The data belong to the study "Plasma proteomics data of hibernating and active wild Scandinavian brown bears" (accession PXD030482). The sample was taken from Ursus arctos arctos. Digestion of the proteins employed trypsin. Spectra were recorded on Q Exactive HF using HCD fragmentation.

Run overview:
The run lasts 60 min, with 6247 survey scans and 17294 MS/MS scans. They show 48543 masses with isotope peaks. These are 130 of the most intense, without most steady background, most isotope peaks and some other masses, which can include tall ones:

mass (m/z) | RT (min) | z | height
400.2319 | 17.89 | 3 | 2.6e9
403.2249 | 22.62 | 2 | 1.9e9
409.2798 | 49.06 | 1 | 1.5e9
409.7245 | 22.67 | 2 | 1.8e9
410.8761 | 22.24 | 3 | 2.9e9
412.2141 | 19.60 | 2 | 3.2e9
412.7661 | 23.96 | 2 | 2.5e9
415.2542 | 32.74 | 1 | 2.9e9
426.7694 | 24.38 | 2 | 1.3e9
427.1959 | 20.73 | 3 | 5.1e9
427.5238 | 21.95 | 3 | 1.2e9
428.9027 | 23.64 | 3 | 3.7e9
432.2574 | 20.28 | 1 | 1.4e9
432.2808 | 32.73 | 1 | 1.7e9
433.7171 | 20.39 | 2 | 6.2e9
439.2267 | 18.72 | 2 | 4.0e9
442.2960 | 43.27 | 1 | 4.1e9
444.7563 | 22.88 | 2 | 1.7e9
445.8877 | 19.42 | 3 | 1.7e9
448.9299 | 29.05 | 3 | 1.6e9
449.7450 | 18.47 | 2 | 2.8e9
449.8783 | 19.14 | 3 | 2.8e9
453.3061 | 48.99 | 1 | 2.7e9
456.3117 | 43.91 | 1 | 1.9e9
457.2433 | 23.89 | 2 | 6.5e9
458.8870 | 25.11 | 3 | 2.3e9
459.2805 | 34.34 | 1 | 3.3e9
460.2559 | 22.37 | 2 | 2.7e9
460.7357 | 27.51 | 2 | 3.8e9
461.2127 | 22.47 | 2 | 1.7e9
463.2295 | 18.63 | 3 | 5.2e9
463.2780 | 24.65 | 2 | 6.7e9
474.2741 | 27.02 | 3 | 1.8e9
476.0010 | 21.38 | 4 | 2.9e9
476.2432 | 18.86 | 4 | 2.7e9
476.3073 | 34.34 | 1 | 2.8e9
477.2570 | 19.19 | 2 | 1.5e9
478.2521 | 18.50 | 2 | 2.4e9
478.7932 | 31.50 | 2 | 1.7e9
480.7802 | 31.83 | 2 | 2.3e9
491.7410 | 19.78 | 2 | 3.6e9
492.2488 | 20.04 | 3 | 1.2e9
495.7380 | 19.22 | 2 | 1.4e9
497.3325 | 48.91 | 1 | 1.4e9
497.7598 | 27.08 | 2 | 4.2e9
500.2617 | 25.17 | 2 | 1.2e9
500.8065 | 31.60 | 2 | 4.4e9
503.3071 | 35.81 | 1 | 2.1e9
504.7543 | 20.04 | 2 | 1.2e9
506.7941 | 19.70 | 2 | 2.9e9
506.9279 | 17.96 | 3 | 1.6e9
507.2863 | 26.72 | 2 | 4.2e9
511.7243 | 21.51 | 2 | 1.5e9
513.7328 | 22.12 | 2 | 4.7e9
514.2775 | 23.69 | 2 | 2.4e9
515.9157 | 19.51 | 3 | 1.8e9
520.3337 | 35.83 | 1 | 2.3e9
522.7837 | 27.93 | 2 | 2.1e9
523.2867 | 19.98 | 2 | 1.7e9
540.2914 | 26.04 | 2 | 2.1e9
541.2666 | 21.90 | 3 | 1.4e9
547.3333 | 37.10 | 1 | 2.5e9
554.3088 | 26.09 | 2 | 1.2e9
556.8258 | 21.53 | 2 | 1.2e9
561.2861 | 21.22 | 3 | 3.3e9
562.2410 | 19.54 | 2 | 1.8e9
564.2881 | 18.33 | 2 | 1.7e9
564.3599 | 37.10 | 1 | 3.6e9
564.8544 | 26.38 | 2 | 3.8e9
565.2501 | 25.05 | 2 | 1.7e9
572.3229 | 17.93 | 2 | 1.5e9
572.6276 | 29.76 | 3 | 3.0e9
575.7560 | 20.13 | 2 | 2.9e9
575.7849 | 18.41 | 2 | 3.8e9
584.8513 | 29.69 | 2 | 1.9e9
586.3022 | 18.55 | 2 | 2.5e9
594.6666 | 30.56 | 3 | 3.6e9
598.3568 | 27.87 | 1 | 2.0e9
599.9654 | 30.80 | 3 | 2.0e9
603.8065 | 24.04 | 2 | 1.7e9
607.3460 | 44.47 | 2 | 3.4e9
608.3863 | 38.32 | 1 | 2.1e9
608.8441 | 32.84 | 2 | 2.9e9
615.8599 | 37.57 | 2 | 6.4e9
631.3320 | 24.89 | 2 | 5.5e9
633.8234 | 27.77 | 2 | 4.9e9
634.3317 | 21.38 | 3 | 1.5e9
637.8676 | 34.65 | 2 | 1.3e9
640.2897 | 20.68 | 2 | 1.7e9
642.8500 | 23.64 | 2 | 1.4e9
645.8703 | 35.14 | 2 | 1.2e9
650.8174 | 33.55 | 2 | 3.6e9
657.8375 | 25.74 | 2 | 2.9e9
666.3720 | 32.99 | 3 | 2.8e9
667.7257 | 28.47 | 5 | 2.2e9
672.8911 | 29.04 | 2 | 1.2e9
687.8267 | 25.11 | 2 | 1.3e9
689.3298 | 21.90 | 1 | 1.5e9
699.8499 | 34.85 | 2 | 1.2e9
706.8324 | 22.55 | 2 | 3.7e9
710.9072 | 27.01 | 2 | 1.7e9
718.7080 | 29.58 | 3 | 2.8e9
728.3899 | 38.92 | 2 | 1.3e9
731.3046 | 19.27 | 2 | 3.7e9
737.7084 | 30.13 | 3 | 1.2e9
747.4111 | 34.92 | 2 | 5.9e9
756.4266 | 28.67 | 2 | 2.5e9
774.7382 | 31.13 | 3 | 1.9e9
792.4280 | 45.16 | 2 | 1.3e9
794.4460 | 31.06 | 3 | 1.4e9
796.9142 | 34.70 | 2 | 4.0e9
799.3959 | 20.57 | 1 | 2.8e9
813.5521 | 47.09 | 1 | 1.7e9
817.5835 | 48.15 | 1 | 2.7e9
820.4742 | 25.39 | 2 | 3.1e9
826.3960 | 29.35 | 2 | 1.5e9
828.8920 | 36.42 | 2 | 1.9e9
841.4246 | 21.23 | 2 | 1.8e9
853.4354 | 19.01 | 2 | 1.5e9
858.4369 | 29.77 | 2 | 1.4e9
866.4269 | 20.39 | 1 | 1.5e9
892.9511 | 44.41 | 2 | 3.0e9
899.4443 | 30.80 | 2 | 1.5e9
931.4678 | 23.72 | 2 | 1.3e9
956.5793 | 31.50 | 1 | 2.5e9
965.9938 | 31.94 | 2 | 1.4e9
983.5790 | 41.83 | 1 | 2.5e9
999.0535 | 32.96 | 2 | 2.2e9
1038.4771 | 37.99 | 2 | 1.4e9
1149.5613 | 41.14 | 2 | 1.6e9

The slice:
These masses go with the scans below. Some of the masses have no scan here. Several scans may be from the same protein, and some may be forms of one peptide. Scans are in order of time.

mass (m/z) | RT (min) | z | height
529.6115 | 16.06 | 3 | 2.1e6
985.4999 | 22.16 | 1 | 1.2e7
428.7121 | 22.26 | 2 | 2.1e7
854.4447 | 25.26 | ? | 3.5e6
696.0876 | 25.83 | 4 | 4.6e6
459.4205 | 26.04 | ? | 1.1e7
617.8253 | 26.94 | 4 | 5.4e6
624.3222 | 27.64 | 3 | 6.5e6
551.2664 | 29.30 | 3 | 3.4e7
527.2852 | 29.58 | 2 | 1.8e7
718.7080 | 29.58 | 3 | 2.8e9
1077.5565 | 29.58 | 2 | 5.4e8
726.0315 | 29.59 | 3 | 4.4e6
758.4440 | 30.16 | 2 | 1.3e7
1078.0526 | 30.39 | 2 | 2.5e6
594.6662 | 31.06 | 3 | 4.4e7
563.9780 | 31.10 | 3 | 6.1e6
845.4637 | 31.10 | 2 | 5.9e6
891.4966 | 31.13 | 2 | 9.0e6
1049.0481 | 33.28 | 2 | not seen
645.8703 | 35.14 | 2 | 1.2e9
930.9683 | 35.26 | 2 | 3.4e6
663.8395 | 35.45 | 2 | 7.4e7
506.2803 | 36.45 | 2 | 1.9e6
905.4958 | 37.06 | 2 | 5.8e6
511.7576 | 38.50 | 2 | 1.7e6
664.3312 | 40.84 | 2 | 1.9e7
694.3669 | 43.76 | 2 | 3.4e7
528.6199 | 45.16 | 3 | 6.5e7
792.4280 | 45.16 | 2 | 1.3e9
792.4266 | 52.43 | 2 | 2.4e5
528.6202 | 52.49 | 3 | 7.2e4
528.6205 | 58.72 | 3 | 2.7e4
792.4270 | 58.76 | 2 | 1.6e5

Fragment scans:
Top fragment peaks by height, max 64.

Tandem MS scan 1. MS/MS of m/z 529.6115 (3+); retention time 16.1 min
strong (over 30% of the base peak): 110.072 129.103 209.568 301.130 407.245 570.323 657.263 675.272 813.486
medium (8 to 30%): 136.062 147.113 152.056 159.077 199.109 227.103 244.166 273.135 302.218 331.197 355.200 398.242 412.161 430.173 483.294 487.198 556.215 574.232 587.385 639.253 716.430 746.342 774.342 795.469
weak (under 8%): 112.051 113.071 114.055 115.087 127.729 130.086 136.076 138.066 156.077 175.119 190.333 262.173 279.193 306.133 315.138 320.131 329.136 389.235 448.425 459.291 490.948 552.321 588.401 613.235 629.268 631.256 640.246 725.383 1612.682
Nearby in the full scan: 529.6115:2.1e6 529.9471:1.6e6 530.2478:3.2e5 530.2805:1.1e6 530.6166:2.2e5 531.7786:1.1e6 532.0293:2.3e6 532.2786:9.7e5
Best match: HYEGSTVPEKKSPK (very strong)
Interpreted peaks: 110.072 is immonium H | 129.103 is y1-H2O | 130.086 is y1-NH3 | 136.076 is immonium Y | 147.113 is y1 | 199.109 is PE-CO internal | 227.103 is PE internal | 244.166 is y2 | 273.135 is a2 | 301.130 is b2 | 329.136 is b6-H2O^2 | 331.197 is y3 | 355.200 is PEK internal | 398.242 is y7-H2O^2 | 407.245 is y7^2 | 412.161 is b3-H2O | 430.173 is b3 | 459.291 is y4 | 483.294 is PEKK internal | 487.198 is b4 | 556.215 is b5-H2O | 570.323 is y11-H2O^2 | 574.232 is b5 | 587.385 is y5 | 657.263 is b6-H2O | 675.272 is b6 | 716.430 is y6 | 725.383 is y13^2 | 746.342 is a7 | 774.342 is b7 | 795.469 is y7-H2O | 813.486 is y7

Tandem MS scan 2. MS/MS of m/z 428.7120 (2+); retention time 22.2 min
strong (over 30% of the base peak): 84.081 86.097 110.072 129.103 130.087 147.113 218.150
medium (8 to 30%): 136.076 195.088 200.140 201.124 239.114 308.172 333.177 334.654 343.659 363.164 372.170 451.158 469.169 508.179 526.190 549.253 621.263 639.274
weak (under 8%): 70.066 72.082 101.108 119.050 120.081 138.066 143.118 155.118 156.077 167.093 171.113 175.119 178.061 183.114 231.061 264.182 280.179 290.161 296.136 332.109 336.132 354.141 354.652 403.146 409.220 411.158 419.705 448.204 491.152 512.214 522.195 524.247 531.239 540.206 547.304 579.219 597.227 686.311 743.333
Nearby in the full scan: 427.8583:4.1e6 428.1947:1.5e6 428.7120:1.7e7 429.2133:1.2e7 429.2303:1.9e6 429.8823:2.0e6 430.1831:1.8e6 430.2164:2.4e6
Best match: LGHTDDAK (very strong)
Interpreted peaks: 84.081 is immonium K-NH3 | 86.097 is immonium L/I | 101.108 is immonium K | 110.072 is immonium H | 129.103 is y1-H2O | 130.087 is y1-NH3 | 143.118 is a2 | 147.113 is y1 | 167.093 is GH-CO internal | 171.113 is b2 | 195.088 is GH internal | 200.140 is y2-H2O | 201.124 is y2-NH3 | 218.150 is y2 | 231.061 is DD internal | 239.114 is HT internal | 280.179 is a3 | 290.161 is b3-H2O | 296.136 is GHT internal | 308.172 is b3 | 332.109 is TDD internal | 333.177 is y3 | 334.654 is y6-H2O^2 | 336.132 is HTD-H2O internal | 343.659 is y6^2 | 354.141 is HTD internal | 363.164 is y7-H2O^2 | 372.170 is y7^2 | 403.146 is TDDA internal | 409.220 is b4 | 419.705 is parent-H2O^2 | 448.204 is y4 | 469.169 is HTDD internal | 524.247 is b5 | 531.239 is y5-H2O | 549.253 is y5 | 621.263 is b6-H2O | 639.274 is b6 | 686.311 is y6 | 743.333 is y7

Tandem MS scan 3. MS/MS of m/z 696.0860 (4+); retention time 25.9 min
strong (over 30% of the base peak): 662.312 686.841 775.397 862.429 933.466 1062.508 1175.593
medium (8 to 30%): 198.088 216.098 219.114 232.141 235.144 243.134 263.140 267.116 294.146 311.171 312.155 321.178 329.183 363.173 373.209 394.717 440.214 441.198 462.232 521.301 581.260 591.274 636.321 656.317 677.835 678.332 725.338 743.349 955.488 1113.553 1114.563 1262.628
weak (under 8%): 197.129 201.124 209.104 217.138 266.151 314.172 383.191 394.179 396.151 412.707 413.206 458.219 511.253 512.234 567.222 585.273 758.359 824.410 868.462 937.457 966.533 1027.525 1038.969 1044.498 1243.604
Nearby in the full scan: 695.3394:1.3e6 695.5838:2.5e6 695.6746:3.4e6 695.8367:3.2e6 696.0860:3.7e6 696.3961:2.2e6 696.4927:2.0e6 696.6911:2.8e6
Best match: YVMLPVADQDNC(+57.02)VKHYEGSTVPEK via the M+2 peak (very weak)
Interpreted peaks: 235.144 is a2 | 263.140 is b2 | 373.209 is y3 | 394.179 is b3 | 758.359 is y20^3 | 1038.969 is y18^2

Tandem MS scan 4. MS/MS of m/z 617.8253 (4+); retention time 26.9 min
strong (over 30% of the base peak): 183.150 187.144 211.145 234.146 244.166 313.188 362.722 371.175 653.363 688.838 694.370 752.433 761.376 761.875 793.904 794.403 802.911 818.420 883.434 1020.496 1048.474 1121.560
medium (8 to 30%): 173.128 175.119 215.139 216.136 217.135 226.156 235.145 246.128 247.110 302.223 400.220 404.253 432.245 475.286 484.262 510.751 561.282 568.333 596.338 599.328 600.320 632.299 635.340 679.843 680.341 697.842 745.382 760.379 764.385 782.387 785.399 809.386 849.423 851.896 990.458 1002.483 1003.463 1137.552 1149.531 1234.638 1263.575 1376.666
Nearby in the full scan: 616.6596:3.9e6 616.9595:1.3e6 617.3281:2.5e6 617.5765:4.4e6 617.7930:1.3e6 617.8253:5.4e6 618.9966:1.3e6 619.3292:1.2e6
Best match: SPKSPVGVQPILNEHTFC(+57.02)AGLSK via the M+2 peak (weak) or SPKSPVGVQ(+0.98)PILNEHTFC(+57.02)AGLSK via the M+1 peak (very weak)
Interpreted peaks for the leading candidate: 216.136 is y2-H2O | 234.146 is y2 | 313.188 is b3 | 400.220 is b4 | 404.253 is y4 | 475.286 is y5 | 510.751 is y9^2 | 596.338 is b6 | 632.299 is y11^2 | 653.363 is b7 | 688.838 is y12^2 | 745.382 is y13^2 | 752.433 is b8 | 764.385 is y7-H2O | 782.387 is y7 | 785.399 is y14-NH3^2 | 793.904 is y14^2 | 794.403 is y14^2 13C | 849.423 is y15-NH3^2 | 883.434 is y8 | 1002.483 is y9-H2O | 1003.463 is y9-NH3 | 1020.496 is y9 | 1149.531 is y10 | 1263.575 is y11 | 1376.666 is y12

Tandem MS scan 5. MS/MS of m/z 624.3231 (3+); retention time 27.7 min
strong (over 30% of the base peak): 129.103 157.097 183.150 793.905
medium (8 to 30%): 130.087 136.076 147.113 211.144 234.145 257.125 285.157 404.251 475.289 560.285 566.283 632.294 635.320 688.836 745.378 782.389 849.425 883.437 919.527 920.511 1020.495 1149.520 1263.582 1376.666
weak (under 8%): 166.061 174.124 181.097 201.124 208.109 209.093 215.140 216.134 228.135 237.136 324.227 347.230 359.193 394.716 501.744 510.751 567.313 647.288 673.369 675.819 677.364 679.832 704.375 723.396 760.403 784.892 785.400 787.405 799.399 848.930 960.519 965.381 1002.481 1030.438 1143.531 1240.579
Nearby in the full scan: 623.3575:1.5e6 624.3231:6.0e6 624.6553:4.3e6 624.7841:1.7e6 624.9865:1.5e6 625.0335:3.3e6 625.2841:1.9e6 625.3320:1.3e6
Best match: GVQPILNEHTFC(+57.02)AGLSK (very strong)
Interpreted peaks: 129.103 is a2 | 130.087 is y1-NH3 | 147.113 is y1 | 157.097 is b2 | 183.150 is PI-CO internal | 201.124 is LS internal | 211.144 is PI internal | 216.134 is y2-H2O | 228.135 is VQ internal | 234.145 is y2 | 285.157 is b3 | 324.227 is PIL internal | 347.230 is y3 | 404.251 is y4 | 475.289 is y5 | 501.744 is y9-H2O^2 | 510.751 is y9^2 | 567.313 is PILNE internal | 632.294 is y11^2 | 635.320 is y6 | 679.832 is y12-H2O^2 | 688.836 is y12^2 | 704.375 is PILNEH internal | 745.378 is y13^2 | 782.389 is y7 | 784.892 is y14-H2O^2 | 785.400 is y14-H2O^2 13C | 793.905 is y14^2 | 848.930 is y15-H2O^2 | 849.425 is y15-NH3^2 | 883.437 is y8 | 1002.481 is y9-H2O | 1020.495 is y9 | 1263.582 is y11 | 1376.666 is y12

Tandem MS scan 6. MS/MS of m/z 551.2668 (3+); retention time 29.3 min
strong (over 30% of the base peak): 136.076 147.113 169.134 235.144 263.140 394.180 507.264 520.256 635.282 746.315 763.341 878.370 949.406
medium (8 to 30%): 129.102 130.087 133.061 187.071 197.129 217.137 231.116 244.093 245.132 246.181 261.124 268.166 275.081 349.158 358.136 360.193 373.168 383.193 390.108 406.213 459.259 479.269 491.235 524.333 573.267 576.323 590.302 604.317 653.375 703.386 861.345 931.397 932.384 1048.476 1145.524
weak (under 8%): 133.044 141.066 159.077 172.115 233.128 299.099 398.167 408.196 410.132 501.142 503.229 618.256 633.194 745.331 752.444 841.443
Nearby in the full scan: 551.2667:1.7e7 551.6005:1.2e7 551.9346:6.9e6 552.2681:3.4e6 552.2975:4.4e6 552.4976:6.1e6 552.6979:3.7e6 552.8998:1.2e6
Best match: YVMLPVADQDNC(+57.02)VK (very strong)
Interpreted peaks: 129.102 is y1-H2O | 130.087 is y1-NH3 | 133.044 is immonium C(cam) | 136.076 is immonium Y | 147.113 is y1 | 159.077 is AD-CO internal | 169.134 is PV-CO internal | 187.071 is AD internal | 197.129 is PV internal | 231.116 is VM internal | 235.144 is a2 | 244.093 is DQ internal | 245.132 is b2-H2O | 246.181 is y2 | 263.140 is b2 | 268.166 is PVA internal | 275.081 is NC(+57.02) internal | 358.136 is QDN internal | 373.168 is y6-H2O^2 | 383.193 is PVAD internal | 390.108 is DNC(+57.02) internal | 394.180 is b3 | 406.213 is y3 | 479.269 is a4 | 503.229 is y4-NH3 | 507.264 is b4 | 520.256 is y4 | 573.267 is y10^2 | 576.323 is a5 | 604.317 is b5 | 618.256 is y5-NH3 | 635.282 is y5 | 703.386 is b6 | 745.331 is y6-H2O | 746.315 is y6-NH3 | 763.341 is y6 | 861.345 is y7-NH3 | 878.370 is y7 | 931.397 is y8-H2O | 932.384 is y8-NH3 | 949.406 is y8 | 1048.476 is y9 | 1145.524 is y10

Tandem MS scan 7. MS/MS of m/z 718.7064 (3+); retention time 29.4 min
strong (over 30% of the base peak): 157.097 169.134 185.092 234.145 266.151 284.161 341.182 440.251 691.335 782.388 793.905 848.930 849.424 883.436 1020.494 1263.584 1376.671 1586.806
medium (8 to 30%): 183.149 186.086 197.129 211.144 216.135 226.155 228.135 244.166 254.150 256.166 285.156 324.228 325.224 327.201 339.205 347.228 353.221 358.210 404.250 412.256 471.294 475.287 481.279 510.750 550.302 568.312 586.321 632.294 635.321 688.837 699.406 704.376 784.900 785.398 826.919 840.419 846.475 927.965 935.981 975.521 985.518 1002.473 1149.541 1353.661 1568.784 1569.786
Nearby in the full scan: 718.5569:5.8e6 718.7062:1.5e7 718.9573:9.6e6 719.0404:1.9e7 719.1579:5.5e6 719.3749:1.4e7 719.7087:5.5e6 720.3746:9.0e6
Compared with scan 5, this peptide measures about 283.15 Da heavier. Shared peaks include that scan's y8, y9, y9^2, y11, y11^2, y12, y12^2 and y14^2. Shifted by that mass: scan 5's b2 to 440.251 (b5 here), b3 to 568.312 (b6 here).
Best match: SPVGVQPILNEHTFC(+57.02)AGLSK (very strong)
Interpreted peaks: 157.097 is a2 | 169.134 is PV-CO internal | 183.149 is PI-CO internal | 185.092 is b2 | 197.129 is PV internal | 211.144 is PI internal | 216.135 is y2-H2O | 228.135 is VQ internal | 234.145 is y2 | 254.150 is PVG internal | 256.166 is a3 | 266.151 is b3-H2O | 284.161 is b3 | 285.156 is GVQ internal | 324.228 is PIL internal | 339.205 is QPI internal | 341.182 is b4 | 347.228 is y3 | 353.221 is PVGV internal | 404.250 is y4 | 412.256 is a5 | 440.251 is b5 | 475.287 is y5 | 481.279 is PVGVQ internal | 510.750 is y9^2 | 550.302 is b6-H2O | 568.312 is b6 | 632.294 is y11^2 | 635.321 is y6 | 688.837 is y12^2 | 704.376 is PILNEH internal | 782.388 is y7 | 784.900 is y14-H2O^2 | 785.398 is y14-NH3^2 | 793.905 is y14^2 | 840.419 is b15^2 | 848.930 is y15-H2O^2 | 849.424 is y15-NH3^2 | 883.436 is y8 | 935.981 is y17^2 | 985.518 is y18^2 | 1002.473 is y9-H2O | 1020.494 is y9 | 1149.541 is y10 | 1263.584 is y11 | 1376.671 is y12 | 1568.784 is y14-H2O | 1569.786 is y14-NH3 | 1586.806 is y14

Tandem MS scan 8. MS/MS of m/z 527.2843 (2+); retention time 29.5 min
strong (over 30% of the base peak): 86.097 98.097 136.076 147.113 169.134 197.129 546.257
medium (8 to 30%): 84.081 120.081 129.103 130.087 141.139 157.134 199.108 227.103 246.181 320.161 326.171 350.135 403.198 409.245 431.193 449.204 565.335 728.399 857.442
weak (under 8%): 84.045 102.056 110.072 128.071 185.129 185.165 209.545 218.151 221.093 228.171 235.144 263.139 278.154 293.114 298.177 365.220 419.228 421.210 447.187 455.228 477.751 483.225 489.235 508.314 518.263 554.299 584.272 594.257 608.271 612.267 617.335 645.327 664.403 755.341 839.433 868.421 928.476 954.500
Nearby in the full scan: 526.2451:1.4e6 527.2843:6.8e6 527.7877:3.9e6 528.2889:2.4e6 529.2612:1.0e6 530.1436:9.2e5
Best match: (+26.02)-VAEYGVYVK (strong)
Interpreted peaks: 84.045 is immonium E-H2O | 84.081 is immonium K-NH3 | 98.097 is a1 | 102.056 is immonium E | 129.103 is y1-H2O | 130.087 is y1-NH3 | 136.076 is immonium Y | 147.113 is y1 | 169.134 is a2 | 197.129 is b2 | 221.093 is YG internal | 228.171 is y2-H2O | 235.144 is VY-CO internal | 246.181 is y2 | 263.139 is VY internal | 293.114 is EY internal | 298.177 is a3 | 320.161 is YGV internal | 326.171 is b3 | 350.135 is EYG internal | 409.245 is y3 | 419.228 is GVYV internal | 449.204 is EYGV internal | 483.225 is YGVY internal | 489.235 is b4 | 508.314 is y4 | 518.263 is a5 | 546.257 is b5 | 565.335 is y5 | 645.327 is b6 | 728.399 is y6 | 839.433 is y7-H2O | 857.442 is y7 | 928.476 is y8

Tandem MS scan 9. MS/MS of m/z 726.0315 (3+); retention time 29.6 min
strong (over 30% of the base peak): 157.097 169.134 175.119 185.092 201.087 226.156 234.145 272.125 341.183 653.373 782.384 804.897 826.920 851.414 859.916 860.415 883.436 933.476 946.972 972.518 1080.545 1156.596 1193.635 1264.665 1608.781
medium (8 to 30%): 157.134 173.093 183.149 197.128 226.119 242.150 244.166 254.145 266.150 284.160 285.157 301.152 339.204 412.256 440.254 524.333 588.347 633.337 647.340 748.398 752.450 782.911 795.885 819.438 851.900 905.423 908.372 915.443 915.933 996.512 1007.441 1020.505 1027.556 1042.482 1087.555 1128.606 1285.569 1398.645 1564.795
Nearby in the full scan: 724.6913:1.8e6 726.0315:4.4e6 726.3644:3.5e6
Compared with scan 7, the neutral mass is about 21.98 Da heavier. Recurring here: that scan's b2, b3, b4, b5, y2, y7, y8 and y9. Shifted by that mass, divided by the ion's charge: scan 7's b15^2 to 851.414, y11 to 1285.569, y12 to 1398.645, y14 to 1608.781, y14^2 to 804.897.
Best match: SPVGVQPILNEHTFC(+57.02)AGLSK with a sodium ion in place of a proton (+21.982 Da) (unlocalised) (strong)
Interpreted peaks: 157.097 is a2 | 169.134 is PV-CO internal | 185.092 is b2 | 197.128 is PV internal | 226.119 is QP internal | 234.145 is y2 | 242.150 is AGL internal | 266.150 is b3-H2O | 284.160 is b3 | 285.157 is GVQ internal | 339.204 is QPI internal | 341.183 is b4 | 412.256 is a5 | 440.254 is b5 | 647.340 is b12^2 | 782.384 is y7 | 795.885 is y14-H2O^2 | 804.897 is y14^2 | 851.414 is b15^2 | 859.916 is y15-H2O^2 | 860.415 is y15-NH3^2 | 883.436 is y8 | 915.443 is b17^2 | 946.972 is y17^2 | 996.512 is y18^2 | 1020.505 is y9 | 1128.606 is a11 | 1156.596 is b11 | 1285.569 is y11 | 1398.645 is y12 | 1608.781 is y14

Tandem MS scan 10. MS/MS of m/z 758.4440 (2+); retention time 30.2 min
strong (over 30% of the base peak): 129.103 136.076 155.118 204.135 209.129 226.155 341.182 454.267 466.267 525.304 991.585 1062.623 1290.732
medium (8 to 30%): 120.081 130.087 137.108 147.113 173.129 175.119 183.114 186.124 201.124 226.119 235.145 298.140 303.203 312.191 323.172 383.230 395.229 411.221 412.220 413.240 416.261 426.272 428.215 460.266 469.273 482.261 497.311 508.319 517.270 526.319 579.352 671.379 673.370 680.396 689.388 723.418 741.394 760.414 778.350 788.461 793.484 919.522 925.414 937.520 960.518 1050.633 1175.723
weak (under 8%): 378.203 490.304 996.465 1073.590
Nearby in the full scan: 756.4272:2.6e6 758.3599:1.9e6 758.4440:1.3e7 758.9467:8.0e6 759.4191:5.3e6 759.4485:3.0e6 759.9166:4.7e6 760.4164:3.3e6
Best match: (+26.02)-AKDIAPTLTLYVGK (strong)
Interpreted peaks: 129.103 is y1-H2O | 130.087 is y1-NH3 | 136.076 is immonium Y | 147.113 is y1 | 186.124 is y2-H2O | 204.135 is y2 | 209.129 is b2-NH3 | 226.155 is b2 | 303.203 is y3 | 312.191 is PTL internal | 323.172 is b3-H2O | 341.182 is b3 | 378.203 is TLY internal | 383.230 is IAPT internal | 413.240 is PTLT internal | 426.272 is a4 | 454.267 is b4 | 460.266 is b9-H2O^2 | 466.267 is y4 | 469.273 is b9^2 | 497.311 is a5 | 525.304 is b5 | 579.352 is y5 | 680.396 is y6 | 689.388 is PTLTLY internal | 793.484 is y7 | 919.522 is b9-H2O | 991.585 is y9 | 1062.623 is y10 | 1290.732 is y12

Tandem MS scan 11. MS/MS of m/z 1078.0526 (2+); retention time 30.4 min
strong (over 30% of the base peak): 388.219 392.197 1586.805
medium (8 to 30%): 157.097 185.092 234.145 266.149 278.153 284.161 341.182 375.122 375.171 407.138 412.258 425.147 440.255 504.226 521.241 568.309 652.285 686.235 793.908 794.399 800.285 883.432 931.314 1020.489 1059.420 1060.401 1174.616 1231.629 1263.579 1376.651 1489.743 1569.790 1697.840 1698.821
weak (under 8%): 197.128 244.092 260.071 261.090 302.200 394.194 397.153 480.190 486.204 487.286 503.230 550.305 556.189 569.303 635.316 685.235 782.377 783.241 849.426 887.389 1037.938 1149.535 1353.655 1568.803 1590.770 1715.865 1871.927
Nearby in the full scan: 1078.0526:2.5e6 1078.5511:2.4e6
Best match: SPVGVQPILNEHTFC(+57.02)AGLSK via the M+1 peak (strong)
Interpreted peaks: 157.097 is a2 | 185.092 is b2 | 234.145 is y2 | 266.149 is b3-H2O | 284.161 is b3 | 341.182 is b4 | 412.258 is a5 | 440.255 is b5 | 480.190 is TFC(+57.02)A internal | 550.305 is b6-H2O | 568.309 is b6 | 635.316 is y6 | 782.377 is y7 | 793.908 is y14^2 | 849.426 is y15-NH3^2 | 883.432 is y8 | 1020.489 is y9 | 1149.535 is y10 | 1263.579 is y11 | 1376.651 is y12 | 1489.743 is y13 | 1568.803 is y14-H2O | 1569.790 is y14-NH3 | 1586.805 is y14 | 1697.840 is y15-NH3

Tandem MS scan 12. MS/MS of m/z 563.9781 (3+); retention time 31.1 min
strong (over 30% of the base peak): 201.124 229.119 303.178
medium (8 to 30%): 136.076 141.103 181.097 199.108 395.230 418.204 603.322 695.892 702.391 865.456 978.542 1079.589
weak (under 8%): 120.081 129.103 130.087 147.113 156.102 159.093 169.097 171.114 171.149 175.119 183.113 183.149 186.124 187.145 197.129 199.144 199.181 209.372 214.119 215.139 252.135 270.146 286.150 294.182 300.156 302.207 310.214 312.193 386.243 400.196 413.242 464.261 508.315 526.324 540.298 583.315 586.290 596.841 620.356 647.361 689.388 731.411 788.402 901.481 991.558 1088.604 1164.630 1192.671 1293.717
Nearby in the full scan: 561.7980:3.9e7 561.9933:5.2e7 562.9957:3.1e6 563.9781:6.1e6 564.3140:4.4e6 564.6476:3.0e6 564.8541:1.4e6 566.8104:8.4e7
Best match: DIAPTLTLYVGKN(+0.98)QR (very strong)
Interpreted peaks: 136.076 is immonium Y | 141.103 is AP-CO internal | 169.097 is AP internal | 171.114 is PT-CO internal | 175.119 is y1 | 181.097 is PT-H2O internal | 186.124 is GK internal | 187.145 is TL-CO internal | 197.129 is TL-H2O internal | 199.108 is PT internal | 201.124 is a2 | 215.139 is TL internal | 229.119 is b2 | 252.135 is APT-H2O internal | 270.146 is APT internal | 286.150 is y2-NH3 | 294.182 is PTL-H2O internal | 300.156 is b3 | 303.178 is y2 | 312.193 is PTL internal | 400.196 is y3-H2O | 413.242 is PTLT internal | 418.204 is y3 | 464.261 is y12^3 | 526.324 is PTLTL internal | 540.298 is y9^2 | 586.290 is y5-NH3 | 596.841 is y10^2 | 603.322 is y5 | 647.361 is y11^2 | 689.388 is PTLTLY internal | 695.892 is y12^2 | 702.391 is y6 | 731.411 is y13^2 | 865.456 is y7 | 978.542 is y8 | 1079.589 is y9 | 1192.671 is y10 | 1293.717 is y11

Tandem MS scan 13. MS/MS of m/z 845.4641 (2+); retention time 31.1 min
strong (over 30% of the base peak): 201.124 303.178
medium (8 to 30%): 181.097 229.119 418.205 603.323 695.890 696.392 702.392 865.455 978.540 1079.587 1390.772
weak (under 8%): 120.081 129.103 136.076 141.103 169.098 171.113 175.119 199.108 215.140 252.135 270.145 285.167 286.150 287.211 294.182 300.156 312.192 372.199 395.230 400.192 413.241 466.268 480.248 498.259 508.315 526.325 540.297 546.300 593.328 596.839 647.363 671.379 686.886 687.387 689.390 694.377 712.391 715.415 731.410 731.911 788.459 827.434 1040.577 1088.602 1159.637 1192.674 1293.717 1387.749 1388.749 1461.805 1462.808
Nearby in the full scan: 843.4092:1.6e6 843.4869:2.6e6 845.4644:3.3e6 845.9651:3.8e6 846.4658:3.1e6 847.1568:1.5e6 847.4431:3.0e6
The same neutral mass as scan 12, at another charge and at about the same time. Shared peaks include scan 12's y9, y9^2, y10, y10^2, y11, y11^2, y12^2 and y13^2.
Best match: DIAPTLTLYVGKN(+0.98)QR (very strong)
Interpreted peaks: 136.076 is immonium Y | 141.103 is AP-CO internal | 169.098 is AP internal | 171.113 is PT-CO internal | 175.119 is y1 | 181.097 is PT-H2O internal | 199.108 is PT internal | 201.124 is a2 | 215.140 is TL internal | 229.119 is b2 | 252.135 is APT-H2O internal | 270.145 is APT internal | 285.167 is y2-H2O | 286.150 is y2-NH3 | 294.182 is PTL-H2O internal | 300.156 is b3 | 303.178 is y2 | 312.192 is PTL internal | 400.192 is y3-H2O | 413.241 is PTLT internal | 418.205 is y3 | 480.248 is b5-H2O | 498.259 is b5 | 526.325 is PTLTL internal | 540.297 is y9^2 | 546.300 is y4 | 593.328 is b6-H2O | 596.839 is y10^2 | 603.323 is y5 | 647.363 is y11^2 | 686.886 is y12-H2O^2 | 687.387 is y12-H2O^2 13C | 689.390 is PTLTLY internal | 694.377 is b13^2 | 695.890 is y12^2 | 696.392 is y12^2 13C | 702.392 is y6 | 712.391 is b7 | 731.410 is y13^2 | 731.911 is y13^2 13C | 865.455 is y7 | 978.540 is y8 | 1079.587 is y9 | 1192.674 is y10 | 1293.717 is y11 | 1387.749 is b13 | 1388.749 is b13 13C | 1390.772 is y12 | 1461.805 is y13 | 1462.808 is y13 13C

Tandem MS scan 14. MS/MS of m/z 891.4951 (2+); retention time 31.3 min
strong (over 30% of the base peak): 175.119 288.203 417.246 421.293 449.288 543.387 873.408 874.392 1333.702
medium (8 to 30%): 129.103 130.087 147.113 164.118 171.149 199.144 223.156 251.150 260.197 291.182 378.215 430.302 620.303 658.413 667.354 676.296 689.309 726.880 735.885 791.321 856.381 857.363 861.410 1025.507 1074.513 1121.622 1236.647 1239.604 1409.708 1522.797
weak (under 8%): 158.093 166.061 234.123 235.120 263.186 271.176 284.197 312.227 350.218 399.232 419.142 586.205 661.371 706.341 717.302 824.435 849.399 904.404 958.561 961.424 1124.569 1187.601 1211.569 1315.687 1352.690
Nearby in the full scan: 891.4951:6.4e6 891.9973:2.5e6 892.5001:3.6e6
Best match: VVLHPDYSNVDIGLIK (very strong)
Interpreted peaks: 129.103 is y1-H2O | 130.087 is y1-NH3 | 147.113 is y1 | 171.149 is a2 | 199.144 is b2 | 223.156 is LH-CO internal | 235.120 is HP internal | 251.150 is LH internal | 260.197 is y2 | 284.197 is IGL internal | 312.227 is b3 | 350.218 is VLH internal | 421.293 is a4 | 430.302 is y4 | 449.288 is b4 | 543.387 is y5 | 620.303 is b11^2 | 658.413 is y6 | 661.371 is b6 | 667.354 is y12^2 | 676.296 is PDYSNV internal | 726.880 is y13-H2O^2 | 735.885 is y13^2 | 824.435 is b7 | 958.561 is y9 | 1025.507 is b9 | 1121.622 is y10 | 1124.569 is b10 | 1236.647 is y11 | 1239.604 is b11 | 1315.687 is y12-H2O | 1333.702 is y12 | 1352.690 is b12 | 1409.708 is b13 | 1522.797 is b14

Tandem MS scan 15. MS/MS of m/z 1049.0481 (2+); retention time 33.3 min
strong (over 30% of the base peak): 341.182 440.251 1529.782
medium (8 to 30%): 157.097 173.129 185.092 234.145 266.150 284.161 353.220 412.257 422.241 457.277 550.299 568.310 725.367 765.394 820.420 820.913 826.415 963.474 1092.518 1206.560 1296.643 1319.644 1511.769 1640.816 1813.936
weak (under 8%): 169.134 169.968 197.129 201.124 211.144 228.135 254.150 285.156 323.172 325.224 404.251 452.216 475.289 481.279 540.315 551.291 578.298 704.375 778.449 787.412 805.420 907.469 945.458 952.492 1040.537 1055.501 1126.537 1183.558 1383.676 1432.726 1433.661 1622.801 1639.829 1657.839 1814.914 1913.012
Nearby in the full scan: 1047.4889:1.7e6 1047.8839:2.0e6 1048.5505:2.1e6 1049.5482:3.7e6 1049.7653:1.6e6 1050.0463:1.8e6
Against scan 7, the neutral mass is about 57.02 Da lighter. Recurring here: scan 7's b2, b3, b4, b5, b6, y2, y4 and y5. Moved by the same mass: scan 7's y6 to 578.298, y7 to 725.367, y8 to 826.415, y9 to 963.474, y10 to 1092.518.
Best match: SPVGVQPILNEHTFCAGLSK (very strong)
Interpreted peaks: 157.097 is a2 | 169.134 is PV-CO internal | 173.129 is LS-CO internal | 185.092 is b2 | 197.129 is PV internal | 201.124 is LS internal | 211.144 is PI internal | 228.135 is VQ internal | 234.145 is y2 | 254.150 is PVG internal | 266.150 is b3-H2O | 284.161 is b3 | 285.156 is GVQ internal | 323.172 is b4-H2O | 341.182 is b4 | 353.220 is PVGV internal | 404.251 is y4 | 412.257 is a5 | 422.241 is b5-H2O | 440.251 is b5 | 457.277 is y5-H2O | 475.289 is y5 | 481.279 is PVGVQ internal | 540.315 is a6 | 550.299 is b6-H2O | 568.310 is b6 | 578.298 is y6 | 704.375 is PILNEH internal | 725.367 is y7 | 765.394 is y14^2 | 778.449 is b8 | 820.420 is y15-H2O^2 | 820.913 is y15-NH3^2 | 826.415 is y8 | 907.469 is y17^2 | 945.458 is y9-H2O | 963.474 is y9 | 1040.537 is parent-NH3^2 | 1092.518 is y10 | 1206.560 is y11 | 1319.644 is y12 | 1432.726 is y13 | 1511.769 is y14-H2O | 1529.782 is y14 | 1622.801 is b15 | 1639.829 is y15-H2O | 1640.816 is y15-NH3 | 1657.839 is y15 | 1813.936 is y17 | 1913.012 is y18

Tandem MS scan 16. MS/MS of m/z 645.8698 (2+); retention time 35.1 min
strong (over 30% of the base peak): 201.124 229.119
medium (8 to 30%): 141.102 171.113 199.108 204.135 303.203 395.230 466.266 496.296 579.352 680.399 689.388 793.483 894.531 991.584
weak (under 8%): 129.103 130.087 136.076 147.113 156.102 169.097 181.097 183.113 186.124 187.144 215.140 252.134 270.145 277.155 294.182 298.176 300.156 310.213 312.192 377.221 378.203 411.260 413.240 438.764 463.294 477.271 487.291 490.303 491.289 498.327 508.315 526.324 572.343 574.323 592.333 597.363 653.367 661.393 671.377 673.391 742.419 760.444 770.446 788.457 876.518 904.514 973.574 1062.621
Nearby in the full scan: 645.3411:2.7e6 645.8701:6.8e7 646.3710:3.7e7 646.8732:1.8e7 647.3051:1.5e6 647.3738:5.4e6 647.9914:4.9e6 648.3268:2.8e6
Relative to scan 10, the neutral mass is about 225.15 Da lighter. Shared peaks include scan 10's y2, y3, y4, y5, y6, y7, y9 and y10. Shifted by that mass: that scan's b4 to 229.119 (b2 here), b5 to 300.156 (b3 here).
Best match: DIAPTLTLYVGK (very strong)
Interpreted peaks: 129.103 is y1-H2O | 130.087 is y1-NH3 | 136.076 is immonium Y | 141.102 is AP-CO internal | 147.113 is y1 | 169.097 is AP internal | 171.113 is PT-CO internal | 181.097 is PT-H2O internal | 186.124 is y2-H2O | 187.144 is TL-CO internal | 199.108 is PT internal | 201.124 is a2 | 204.135 is y2 | 215.140 is TL internal | 229.119 is b2 | 252.134 is APT-H2O internal | 270.145 is APT internal | 277.155 is LY internal | 294.182 is PTL-H2O internal | 300.156 is b3 | 303.203 is y3 | 312.192 is PTL internal | 378.203 is TLY internal | 413.240 is PTLT internal | 438.764 is y8-H2O^2 | 466.266 is y4 | 477.271 is TLYV internal | 487.291 is y9-H2O^2 | 491.289 is LTLY internal | 496.296 is y9^2 | 526.324 is PTLTL internal | 579.352 is y5 | 680.399 is y6 | 689.388 is PTLTLY internal | 793.483 is y7 | 876.518 is y8-H2O | 894.531 is y8 | 973.574 is y9-H2O | 991.584 is y9 | 1062.621 is y10

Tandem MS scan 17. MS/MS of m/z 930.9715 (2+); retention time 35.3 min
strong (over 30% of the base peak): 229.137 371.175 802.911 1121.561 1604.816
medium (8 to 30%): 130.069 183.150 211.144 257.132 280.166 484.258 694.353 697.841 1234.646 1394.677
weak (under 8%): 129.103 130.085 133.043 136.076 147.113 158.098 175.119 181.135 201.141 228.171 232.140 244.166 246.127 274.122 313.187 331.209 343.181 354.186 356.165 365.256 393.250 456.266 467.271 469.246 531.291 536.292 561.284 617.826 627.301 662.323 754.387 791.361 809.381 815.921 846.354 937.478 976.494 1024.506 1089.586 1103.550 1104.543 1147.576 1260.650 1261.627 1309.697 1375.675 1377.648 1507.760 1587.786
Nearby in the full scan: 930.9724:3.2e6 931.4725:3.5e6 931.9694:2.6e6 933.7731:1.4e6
Best match: (+26.02)-VMPIC(+57.02)LPSKDYAEVGR (strong)
Interpreted peaks: 133.043 is immonium C(cam) | 136.076 is immonium Y | 175.119 is y1 | 183.150 is PI-CO internal | 211.144 is PI internal | 229.137 is a2 | 232.140 is y2 | 246.127 is IC(+57.02)-CO internal | 257.132 is b2 | 274.122 is IC(+57.02) internal | 313.187 is PSK internal | 331.209 is y3 | 354.186 is b3 | 371.175 is PIC(+57.02) internal | 467.271 is b4 | 469.246 is y8^2 | 484.258 is PIC(+57.02)L internal | 531.291 is y5 | 561.284 is y10^2 | 617.826 is y11^2 | 627.301 is b5 | 694.353 is y6 | 697.841 is y12^2 | 754.387 is y13^2 | 802.911 is y14^2 | 809.381 is y7 | 937.478 is y8 | 1024.506 is y9 | 1103.550 is y10-H2O | 1104.543 is y10-NH3 | 1121.561 is y10 | 1234.646 is y11 | 1377.648 is y12-NH3 | 1394.677 is y12 | 1507.760 is y13 | 1587.786 is y14-NH3 | 1604.816 is y14

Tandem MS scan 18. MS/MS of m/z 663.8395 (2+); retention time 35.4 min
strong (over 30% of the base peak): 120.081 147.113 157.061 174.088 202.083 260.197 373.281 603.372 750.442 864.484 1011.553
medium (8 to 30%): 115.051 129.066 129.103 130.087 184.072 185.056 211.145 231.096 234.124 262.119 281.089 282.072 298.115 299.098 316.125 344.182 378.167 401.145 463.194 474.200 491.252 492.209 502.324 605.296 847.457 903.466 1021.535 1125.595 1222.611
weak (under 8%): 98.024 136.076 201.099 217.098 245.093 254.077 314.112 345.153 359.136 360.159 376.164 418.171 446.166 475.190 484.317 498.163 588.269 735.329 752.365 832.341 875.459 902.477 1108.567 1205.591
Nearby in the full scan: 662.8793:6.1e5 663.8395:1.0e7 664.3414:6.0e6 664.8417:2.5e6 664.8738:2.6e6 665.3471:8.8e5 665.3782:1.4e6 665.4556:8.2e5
Best match: NSNFNFTELLK (very strong)
Interpreted peaks: 120.081 is immonium F | 129.103 is y1-H2O | 130.087 is y1-NH3 | 147.113 is y1 | 174.088 is a2 | 184.072 is b2-H2O | 185.056 is b2-NH3 | 202.083 is b2 | 231.096 is TE internal | 234.124 is NF-CO internal | 260.197 is y2 | 262.119 is NF internal | 298.115 is b3-H2O | 299.098 is b3-NH3 | 316.125 is b3 | 344.182 is TEL internal | 373.281 is y3 | 376.164 is NFN internal | 378.167 is FTE internal | 446.166 is b4-NH3 | 463.194 is b4 | 484.317 is y4-H2O | 491.252 is FTEL internal | 492.209 is NFTE internal | 502.324 is y4 | 603.372 is y5 | 750.442 is y6 | 847.457 is y7-NH3 | 864.484 is y7 | 1011.553 is y8 | 1108.567 is y9-NH3 | 1125.595 is y9

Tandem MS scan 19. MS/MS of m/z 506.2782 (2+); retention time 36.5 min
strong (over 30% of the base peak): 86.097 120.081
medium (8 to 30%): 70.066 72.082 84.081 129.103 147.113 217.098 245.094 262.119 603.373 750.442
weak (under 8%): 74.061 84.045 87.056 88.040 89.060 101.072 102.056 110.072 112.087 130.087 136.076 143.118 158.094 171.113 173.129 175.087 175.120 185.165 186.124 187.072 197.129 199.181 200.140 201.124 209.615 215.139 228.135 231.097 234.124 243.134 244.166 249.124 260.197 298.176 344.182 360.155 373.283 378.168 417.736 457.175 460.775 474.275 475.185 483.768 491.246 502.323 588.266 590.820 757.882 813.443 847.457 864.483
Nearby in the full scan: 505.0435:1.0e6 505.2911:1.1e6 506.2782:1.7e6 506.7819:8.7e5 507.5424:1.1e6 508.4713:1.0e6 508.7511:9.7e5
Against scan 18, the neutral mass is about 315.12 Da lighter. The peaks in common include that scan's y1, y2, y3, y4, y5, y6 and y7.
Best match: FNFTELLK (very strong)
Interpreted peaks: 74.061 is immonium T | 84.045 is immonium E-H2O | 84.081 is immonium K-NH3 | 86.097 is immonium L/I | 87.056 is immonium N | 102.056 is immonium E | 120.081 is immonium F | 129.103 is y1-H2O | 130.087 is y1-NH3 | 147.113 is y1 | 215.139 is EL-CO internal | 231.097 is TE internal | 234.124 is a2 | 243.134 is EL internal | 245.094 is b2-NH3 | 249.124 is FT internal | 260.197 is y2 | 262.119 is b2 | 344.182 is TEL internal | 360.155 is FTE-H2O internal | 373.283 is y3 | 378.168 is FTE internal | 502.323 is y4 | 603.373 is y5 | 750.442 is y6 | 847.457 is y7-NH3 | 864.483 is y7

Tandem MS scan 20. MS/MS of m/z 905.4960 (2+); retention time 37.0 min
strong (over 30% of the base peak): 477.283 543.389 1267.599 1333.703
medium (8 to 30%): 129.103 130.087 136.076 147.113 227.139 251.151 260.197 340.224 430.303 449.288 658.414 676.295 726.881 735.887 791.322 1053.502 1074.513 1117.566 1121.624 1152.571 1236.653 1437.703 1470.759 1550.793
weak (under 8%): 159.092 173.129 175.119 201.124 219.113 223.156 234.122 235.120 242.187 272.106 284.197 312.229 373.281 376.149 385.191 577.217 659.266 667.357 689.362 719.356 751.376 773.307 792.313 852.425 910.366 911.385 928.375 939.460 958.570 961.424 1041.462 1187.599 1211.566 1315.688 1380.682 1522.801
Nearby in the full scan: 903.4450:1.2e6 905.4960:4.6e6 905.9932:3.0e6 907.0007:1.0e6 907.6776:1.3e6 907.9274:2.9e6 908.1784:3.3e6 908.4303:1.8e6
Against scan 14, the neutral mass is about 28.00 Da heavier. The peaks in common include scan 14's y4, y5, y6, y10, y11, y12, y12^2 and y13^2. Shifted by that mass: scan 14's b2 to 227.139, b3 to 340.224, b4 to 477.283, b6 to 689.362, b7 to 852.425.
Best match: (+27.99)-VVLHPDYSNVDIGLIK (moderate)
Interpreted peaks: 129.103 is y1-H2O | 130.087 is y1-NH3 | 136.076 is immonium Y | 147.113 is y1 | 223.156 is LH-CO internal | 227.139 is b2 | 235.120 is HP internal | 242.187 is y2-H2O | 251.151 is LH internal | 260.197 is y2 | 284.197 is IGL internal | 312.229 is a3 | 340.224 is b3 | 373.281 is y3 | 376.149 is PDY internal | 430.303 is y4 | 449.288 is a4 | 477.283 is b4 | 543.389 is y5 | 658.414 is y6 | 667.357 is y12^2 | 676.295 is PDYSNV internal | 689.362 is b6 | 719.356 is b13^2 | 726.881 is y13-H2O^2 | 735.887 is y13^2 | 852.425 is b7 | 939.460 is b8 | 1053.502 is b9 | 1121.624 is y10 | 1152.571 is b10 | 1236.653 is y11 | 1267.599 is b11 | 1315.688 is y12-H2O | 1333.703 is y12 | 1380.682 is b12 | 1437.703 is b13 | 1470.759 is y13 | 1522.801 is a14 | 1550.793 is b14

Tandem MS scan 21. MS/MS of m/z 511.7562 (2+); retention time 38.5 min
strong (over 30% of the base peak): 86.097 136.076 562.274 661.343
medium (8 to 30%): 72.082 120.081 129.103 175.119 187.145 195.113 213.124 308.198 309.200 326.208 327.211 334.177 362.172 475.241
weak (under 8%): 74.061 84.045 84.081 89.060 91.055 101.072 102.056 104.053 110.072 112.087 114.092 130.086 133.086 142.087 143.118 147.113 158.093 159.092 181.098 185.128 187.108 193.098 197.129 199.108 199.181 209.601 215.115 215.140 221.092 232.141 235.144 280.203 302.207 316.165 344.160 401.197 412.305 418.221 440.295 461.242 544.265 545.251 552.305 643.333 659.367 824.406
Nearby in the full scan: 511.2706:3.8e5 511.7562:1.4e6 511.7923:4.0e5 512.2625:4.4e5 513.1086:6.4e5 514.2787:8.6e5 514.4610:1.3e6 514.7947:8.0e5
Best match: (+27.99)-IGYVSGWGR (strong)
Interpreted peaks: 72.082 is immonium V | 86.097 is immonium L/I | 112.087 is immonium R-NH3 | 114.092 is a1 | 136.076 is immonium Y | 142.087 is b1 | 158.093 is y1-NH3 | 159.092 is immonium W | 175.119 is y1 | 181.098 is b2-H2O | 187.108 is VS internal | 193.098 is GY-CO internal | 199.108 is b2 | 215.115 is y2-NH3 | 221.092 is GY internal | 232.141 is y2 | 334.177 is a3 | 344.160 is b3-H2O | 362.172 is b3 | 401.197 is y3-NH3 | 418.221 is y3 | 461.242 is b4 | 475.241 is y4 | 544.265 is y5-H2O | 545.251 is y5-NH3 | 562.274 is y5 | 643.333 is y6-H2O | 661.343 is y6 | 824.406 is y7

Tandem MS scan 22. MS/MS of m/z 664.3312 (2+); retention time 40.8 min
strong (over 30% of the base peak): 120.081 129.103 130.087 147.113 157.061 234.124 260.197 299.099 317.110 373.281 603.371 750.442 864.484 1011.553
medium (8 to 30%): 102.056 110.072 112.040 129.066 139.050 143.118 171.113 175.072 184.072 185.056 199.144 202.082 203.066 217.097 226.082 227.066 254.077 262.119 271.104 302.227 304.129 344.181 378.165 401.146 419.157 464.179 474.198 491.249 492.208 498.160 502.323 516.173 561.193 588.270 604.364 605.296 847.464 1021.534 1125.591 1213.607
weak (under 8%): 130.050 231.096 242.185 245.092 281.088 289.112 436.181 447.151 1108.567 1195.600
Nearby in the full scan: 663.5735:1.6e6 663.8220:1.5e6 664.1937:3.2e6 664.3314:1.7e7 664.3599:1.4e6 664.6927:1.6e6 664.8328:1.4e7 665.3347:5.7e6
Relative to scan 18, this peptide measures about 0.98 Da heavier. Shared peaks include scan 18's y1, y2, y3, y4, y5, y6, y7 and y8. Moved by the same mass: that scan's b3 to 317.110, b4 to 464.179.
Best match: NSN(+0.98)FNFTELLK (weak) or N(+0.98)SNFNFTELLK (very weak)
Interpreted peaks for the leading candidate: 102.056 is immonium E | 120.081 is immonium F | 129.103 is y1-H2O | 130.087 is y1-NH3 | 147.113 is y1 | 175.072 is SN(+0.98)-CO internal | 184.072 is b2-H2O | 185.056 is b2-NH3 | 202.082 is b2 | 203.066 is SN(+0.98) internal | 231.096 is TE internal | 234.124 is FN-CO internal | 242.185 is y2-H2O | 260.197 is y2 | 262.119 is FN internal | 289.112 is a3 | 299.099 is b3-H2O | 317.110 is b3 | 344.181 is TEL internal | 373.281 is y3 | 378.165 is FTE internal | 436.181 is a4 | 447.151 is b4-NH3 | 464.179 is b4 | 491.249 is FTEL internal | 492.208 is NFTE internal | 502.323 is y4 | 561.193 is b5-NH3 | 603.371 is y5 | 750.442 is y6 | 847.464 is y7-NH3 | 864.484 is y7 | 1011.553 is y8 | 1108.567 is y9-H2O | 1195.600 is y10-H2O | 1213.607 is y10

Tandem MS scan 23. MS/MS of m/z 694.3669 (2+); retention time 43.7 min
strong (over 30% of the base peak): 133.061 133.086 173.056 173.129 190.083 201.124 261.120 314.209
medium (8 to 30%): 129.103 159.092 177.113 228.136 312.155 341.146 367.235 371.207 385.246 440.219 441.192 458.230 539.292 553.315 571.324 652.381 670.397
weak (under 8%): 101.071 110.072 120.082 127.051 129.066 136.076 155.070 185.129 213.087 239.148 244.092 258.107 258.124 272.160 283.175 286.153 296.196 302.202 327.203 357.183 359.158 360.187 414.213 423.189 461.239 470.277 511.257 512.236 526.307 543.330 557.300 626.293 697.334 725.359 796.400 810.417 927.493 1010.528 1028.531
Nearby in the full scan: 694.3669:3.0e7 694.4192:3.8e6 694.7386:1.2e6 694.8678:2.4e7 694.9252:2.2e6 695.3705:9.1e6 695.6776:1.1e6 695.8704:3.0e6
Best match: SILAWVQETVAGN (very strong)
Interpreted peaks: 101.071 is immonium Q | 129.066 is AG internal | 133.061 is y1 | 159.092 is immonium W | 173.056 is y2-NH3 | 173.129 is a2 | 185.129 is LA internal | 190.083 is y2 | 201.124 is b2 | 228.136 is VQ internal | 244.092 is y3-NH3 | 258.107 is QE internal | 258.124 is AW internal | 261.120 is y3 | 272.160 is TVA internal | 286.153 is WV internal | 296.196 is b3-H2O | 314.209 is b3 | 341.146 is QET-H2O internal | 359.158 is QET internal | 360.187 is y4 | 367.235 is b4-H2O | 371.207 is LAW internal | 385.246 is b4 | 414.213 is WVQ internal | 461.239 is y5 | 470.277 is LAWV internal | 543.330 is a5 | 553.315 is b5-H2O | 571.324 is b5 | 652.381 is b6-H2O | 670.397 is b6 | 927.493 is b8 | 1010.528 is b9-H2O | 1028.531 is b9

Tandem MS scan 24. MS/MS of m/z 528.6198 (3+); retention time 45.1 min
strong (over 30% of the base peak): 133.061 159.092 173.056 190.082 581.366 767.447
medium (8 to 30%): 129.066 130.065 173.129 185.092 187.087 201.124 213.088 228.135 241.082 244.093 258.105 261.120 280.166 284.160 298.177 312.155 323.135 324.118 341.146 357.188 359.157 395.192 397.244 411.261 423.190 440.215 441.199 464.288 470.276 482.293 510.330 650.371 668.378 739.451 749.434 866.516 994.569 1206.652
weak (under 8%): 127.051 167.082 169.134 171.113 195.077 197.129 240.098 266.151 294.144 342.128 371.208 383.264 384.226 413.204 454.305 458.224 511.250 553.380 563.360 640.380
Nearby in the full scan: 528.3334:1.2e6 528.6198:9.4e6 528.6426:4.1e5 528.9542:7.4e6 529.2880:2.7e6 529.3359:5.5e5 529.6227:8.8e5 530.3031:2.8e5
Against scan 23, the neutral mass is about 196.12 Da heavier. Recurring here: that scan's y1, y2 and y3. Moved by the same mass: scan 23's b2 to 397.244 (b4 here), b3 to 510.330 (b5 here), b4 to 581.366 (b6 here), b5 to 767.447 (b7 here), b6 to 866.516 (b8 here).
Best match: VPSILAWVQETVAGN (very strong)
Interpreted peaks: 129.066 is AG internal | 133.061 is y1 | 159.092 is immonium W | 167.082 is PS-H2O internal | 169.134 is a2 | 171.113 is VA internal | 173.056 is y2-NH3 | 173.129 is SI-CO internal | 185.092 is PS internal | 190.082 is y2 | 197.129 is b2 | 201.124 is SI internal | 228.135 is VQ internal | 244.093 is y3-NH3 | 261.120 is y3 | 266.151 is b3-H2O | 280.166 is PSI-H2O internal | 284.160 is b3 | 298.177 is PSI internal | 341.146 is QET-H2O internal | 359.157 is QET internal | 371.208 is LAW internal | 397.244 is b4 | 411.261 is PSIL internal | 458.224 is VQET internal | 470.276 is LAWV internal | 510.330 is b5 | 563.360 is b6-H2O | 581.366 is b6 | 668.378 is PSILAW internal | 739.451 is a7 | 749.434 is b7-H2O | 767.447 is b7 | 866.516 is b8 | 994.569 is b9 | 1206.652 is b11-H2O

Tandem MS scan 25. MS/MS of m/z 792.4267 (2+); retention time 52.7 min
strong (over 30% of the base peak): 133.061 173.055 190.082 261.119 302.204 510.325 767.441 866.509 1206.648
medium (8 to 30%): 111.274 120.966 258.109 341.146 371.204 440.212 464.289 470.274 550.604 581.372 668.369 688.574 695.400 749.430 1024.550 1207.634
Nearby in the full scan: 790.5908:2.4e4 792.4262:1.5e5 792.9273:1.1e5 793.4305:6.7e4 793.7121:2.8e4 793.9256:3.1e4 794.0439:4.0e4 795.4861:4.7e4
The same neutral mass as scan 24, in a different charge state, but 8 min later. The peaks in common include that scan's b5, b6, b7, b8, y1, y2 and y3.
Best match: VPSILAWVQETVAGN (very strong)
Interpreted peaks: 133.061 is y1 | 173.055 is y2-NH3 | 190.082 is y2 | 258.109 is QE internal | 261.119 is y3 | 371.204 is LAW internal | 470.274 is LAWV internal | 510.325 is b5 | 581.372 is b6 | 749.430 is b7-H2O | 767.441 is b7 | 866.509 is b8 | 1206.648 is b11-H2O | 1207.634 is b11-NH3

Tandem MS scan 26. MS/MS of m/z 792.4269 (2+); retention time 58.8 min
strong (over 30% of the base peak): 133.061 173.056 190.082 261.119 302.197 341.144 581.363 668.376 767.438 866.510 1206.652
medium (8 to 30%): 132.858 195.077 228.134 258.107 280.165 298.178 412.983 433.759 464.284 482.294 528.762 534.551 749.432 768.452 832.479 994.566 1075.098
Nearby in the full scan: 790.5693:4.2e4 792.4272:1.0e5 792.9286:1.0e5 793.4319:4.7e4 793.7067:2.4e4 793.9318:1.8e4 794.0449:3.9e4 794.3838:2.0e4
The same precursor as scan 25, but 6 min later. Recurring here: that scan's b6, b7, b8, y1, y2 and y3.
Best match: VPSILAWVQETVAGN (very strong)
Interpreted peaks: 133.061 is y1 | 173.056 is y2-NH3 | 190.082 is y2 | 228.134 is VQ internal | 258.107 is QE internal | 261.119 is y3 | 280.165 is PSI-H2O internal | 298.178 is PSI internal | 482.294 is PSILA internal | 581.363 is b6 | 668.376 is PSILAW internal | 749.432 is b7-H2O | 767.438 is b7 | 866.510 is b8 | 994.566 is b9 | 1206.652 is b11-H2O

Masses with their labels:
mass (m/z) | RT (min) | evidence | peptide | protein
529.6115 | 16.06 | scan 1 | HYEGSTVPEKKSPK | Haptoglobin (A0A452S2W8)
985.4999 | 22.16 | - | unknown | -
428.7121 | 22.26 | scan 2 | LGHTDDAK | Haptoglobin (A0A452S2W8)
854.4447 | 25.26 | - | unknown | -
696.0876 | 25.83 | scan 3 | YVMLPVADQDNC(+57.02)VKHYEGSTVPEK via the M+2 peak (only a guess) | Haptoglobin (A0A452S2W8), if the peptide is right
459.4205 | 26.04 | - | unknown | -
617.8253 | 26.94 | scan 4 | SPKSPVGVQPILNEHTFC(+57.02)AGLSK via the M+2 peak (uncertain) | Haptoglobin (A0A452S2W8)
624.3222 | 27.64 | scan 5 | GVQPILNEHTFC(+57.02)AGLSK | Haptoglobin (A0A452S2W8)
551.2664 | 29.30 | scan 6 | YVMLPVADQDNC(+57.02)VK | Haptoglobin (A0A452S2W8)
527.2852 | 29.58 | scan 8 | (+26.02)-VAEYGVYVK | Haptoglobin (A0A452S2W8)
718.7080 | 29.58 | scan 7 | SPVGVQPILNEHTFC(+57.02)AGLSK | Haptoglobin (A0A452S2W8)
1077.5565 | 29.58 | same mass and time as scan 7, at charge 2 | SPVGVQPILNEHTFC(+57.02)AGLSK | Haptoglobin (A0A452S2W8)
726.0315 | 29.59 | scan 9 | SPVGVQPILNEHTFC(+57.02)AGLSK plus a sodium ion in place of a proton (+21.982 Da), site not determined | Haptoglobin (A0A452S2W8)
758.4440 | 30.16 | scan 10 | (+26.02)-AKDIAPTLTLYVGK | Haptoglobin (A0A452S2W8)
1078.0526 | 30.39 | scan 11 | SPVGVQPILNEHTFC(+57.02)AGLSK via the M+1 peak | Haptoglobin (A0A452S2W8)
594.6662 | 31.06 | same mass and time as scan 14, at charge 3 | VVLHPDYSNVDIGLIK | Haptoglobin (A0A452S2W8)
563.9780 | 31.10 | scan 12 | DIAPTLTLYVGKN(+0.98)QR | Haptoglobin (A0A452S2W8)
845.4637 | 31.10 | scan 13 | DIAPTLTLYVGKN(+0.98)QR | Haptoglobin (A0A452S2W8)
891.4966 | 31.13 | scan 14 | VVLHPDYSNVDIGLIK | Haptoglobin (A0A452S2W8)
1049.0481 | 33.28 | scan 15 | SPVGVQPILNEHTFCAGLSK | Haptoglobin (A0A452S2W8)
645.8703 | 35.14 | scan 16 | DIAPTLTLYVGK | Haptoglobin (A0A452S2W8)
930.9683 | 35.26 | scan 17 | (+26.02)-VMPIC(+57.02)LPSKDYAEVGR | Haptoglobin (A0A452S2W8)
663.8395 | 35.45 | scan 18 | NSNFNFTELLK | Haptoglobin (A0A452S2W8)
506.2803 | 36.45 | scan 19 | FNFTELLK | Haptoglobin (A0A452S2W8)
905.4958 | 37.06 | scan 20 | (+27.99)-VVLHPDYSNVDIGLIK (uncertain) | Haptoglobin (A0A452S2W8), if the peptide is right
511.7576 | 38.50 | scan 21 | (+27.99)-IGYVSGWGR | Haptoglobin (A0A452S2W8)
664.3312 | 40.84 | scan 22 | NSN(+0.98)FNFTELLK (site uncertain) | Haptoglobin (A0A452S2W8)
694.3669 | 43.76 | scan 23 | SILAWVQETVAGN | Haptoglobin (A0A452S2W8)
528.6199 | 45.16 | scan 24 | VPSILAWVQETVAGN | Haptoglobin (A0A452S2W8)
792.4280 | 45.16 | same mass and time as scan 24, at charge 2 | VPSILAWVQETVAGN | Haptoglobin (A0A452S2W8)
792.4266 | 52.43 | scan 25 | VPSILAWVQETVAGN | Haptoglobin (A0A452S2W8)
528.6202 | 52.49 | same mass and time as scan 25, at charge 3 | VPSILAWVQETVAGN | Haptoglobin (A0A452S2W8)
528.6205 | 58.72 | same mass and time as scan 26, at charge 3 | VPSILAWVQETVAGN | Haptoglobin (A0A452S2W8)
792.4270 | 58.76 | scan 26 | VPSILAWVQETVAGN | Haptoglobin (A0A452S2W8)

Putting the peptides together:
- Scans 1, 2, 4, 5, 6, 7, 8, 9, 10, 11, 12, 13, 14, 15, 16, 17, 18, 19, 21, 22, 23, 24, 25 and 26: 17 peptides of Haptoglobin (A0A452S2W8, Ursus americanus). These scans cover residues 146-170, 176-191, 202-285 and 323-346 of its 346 residues. Scans 3 and 20 may belong here too.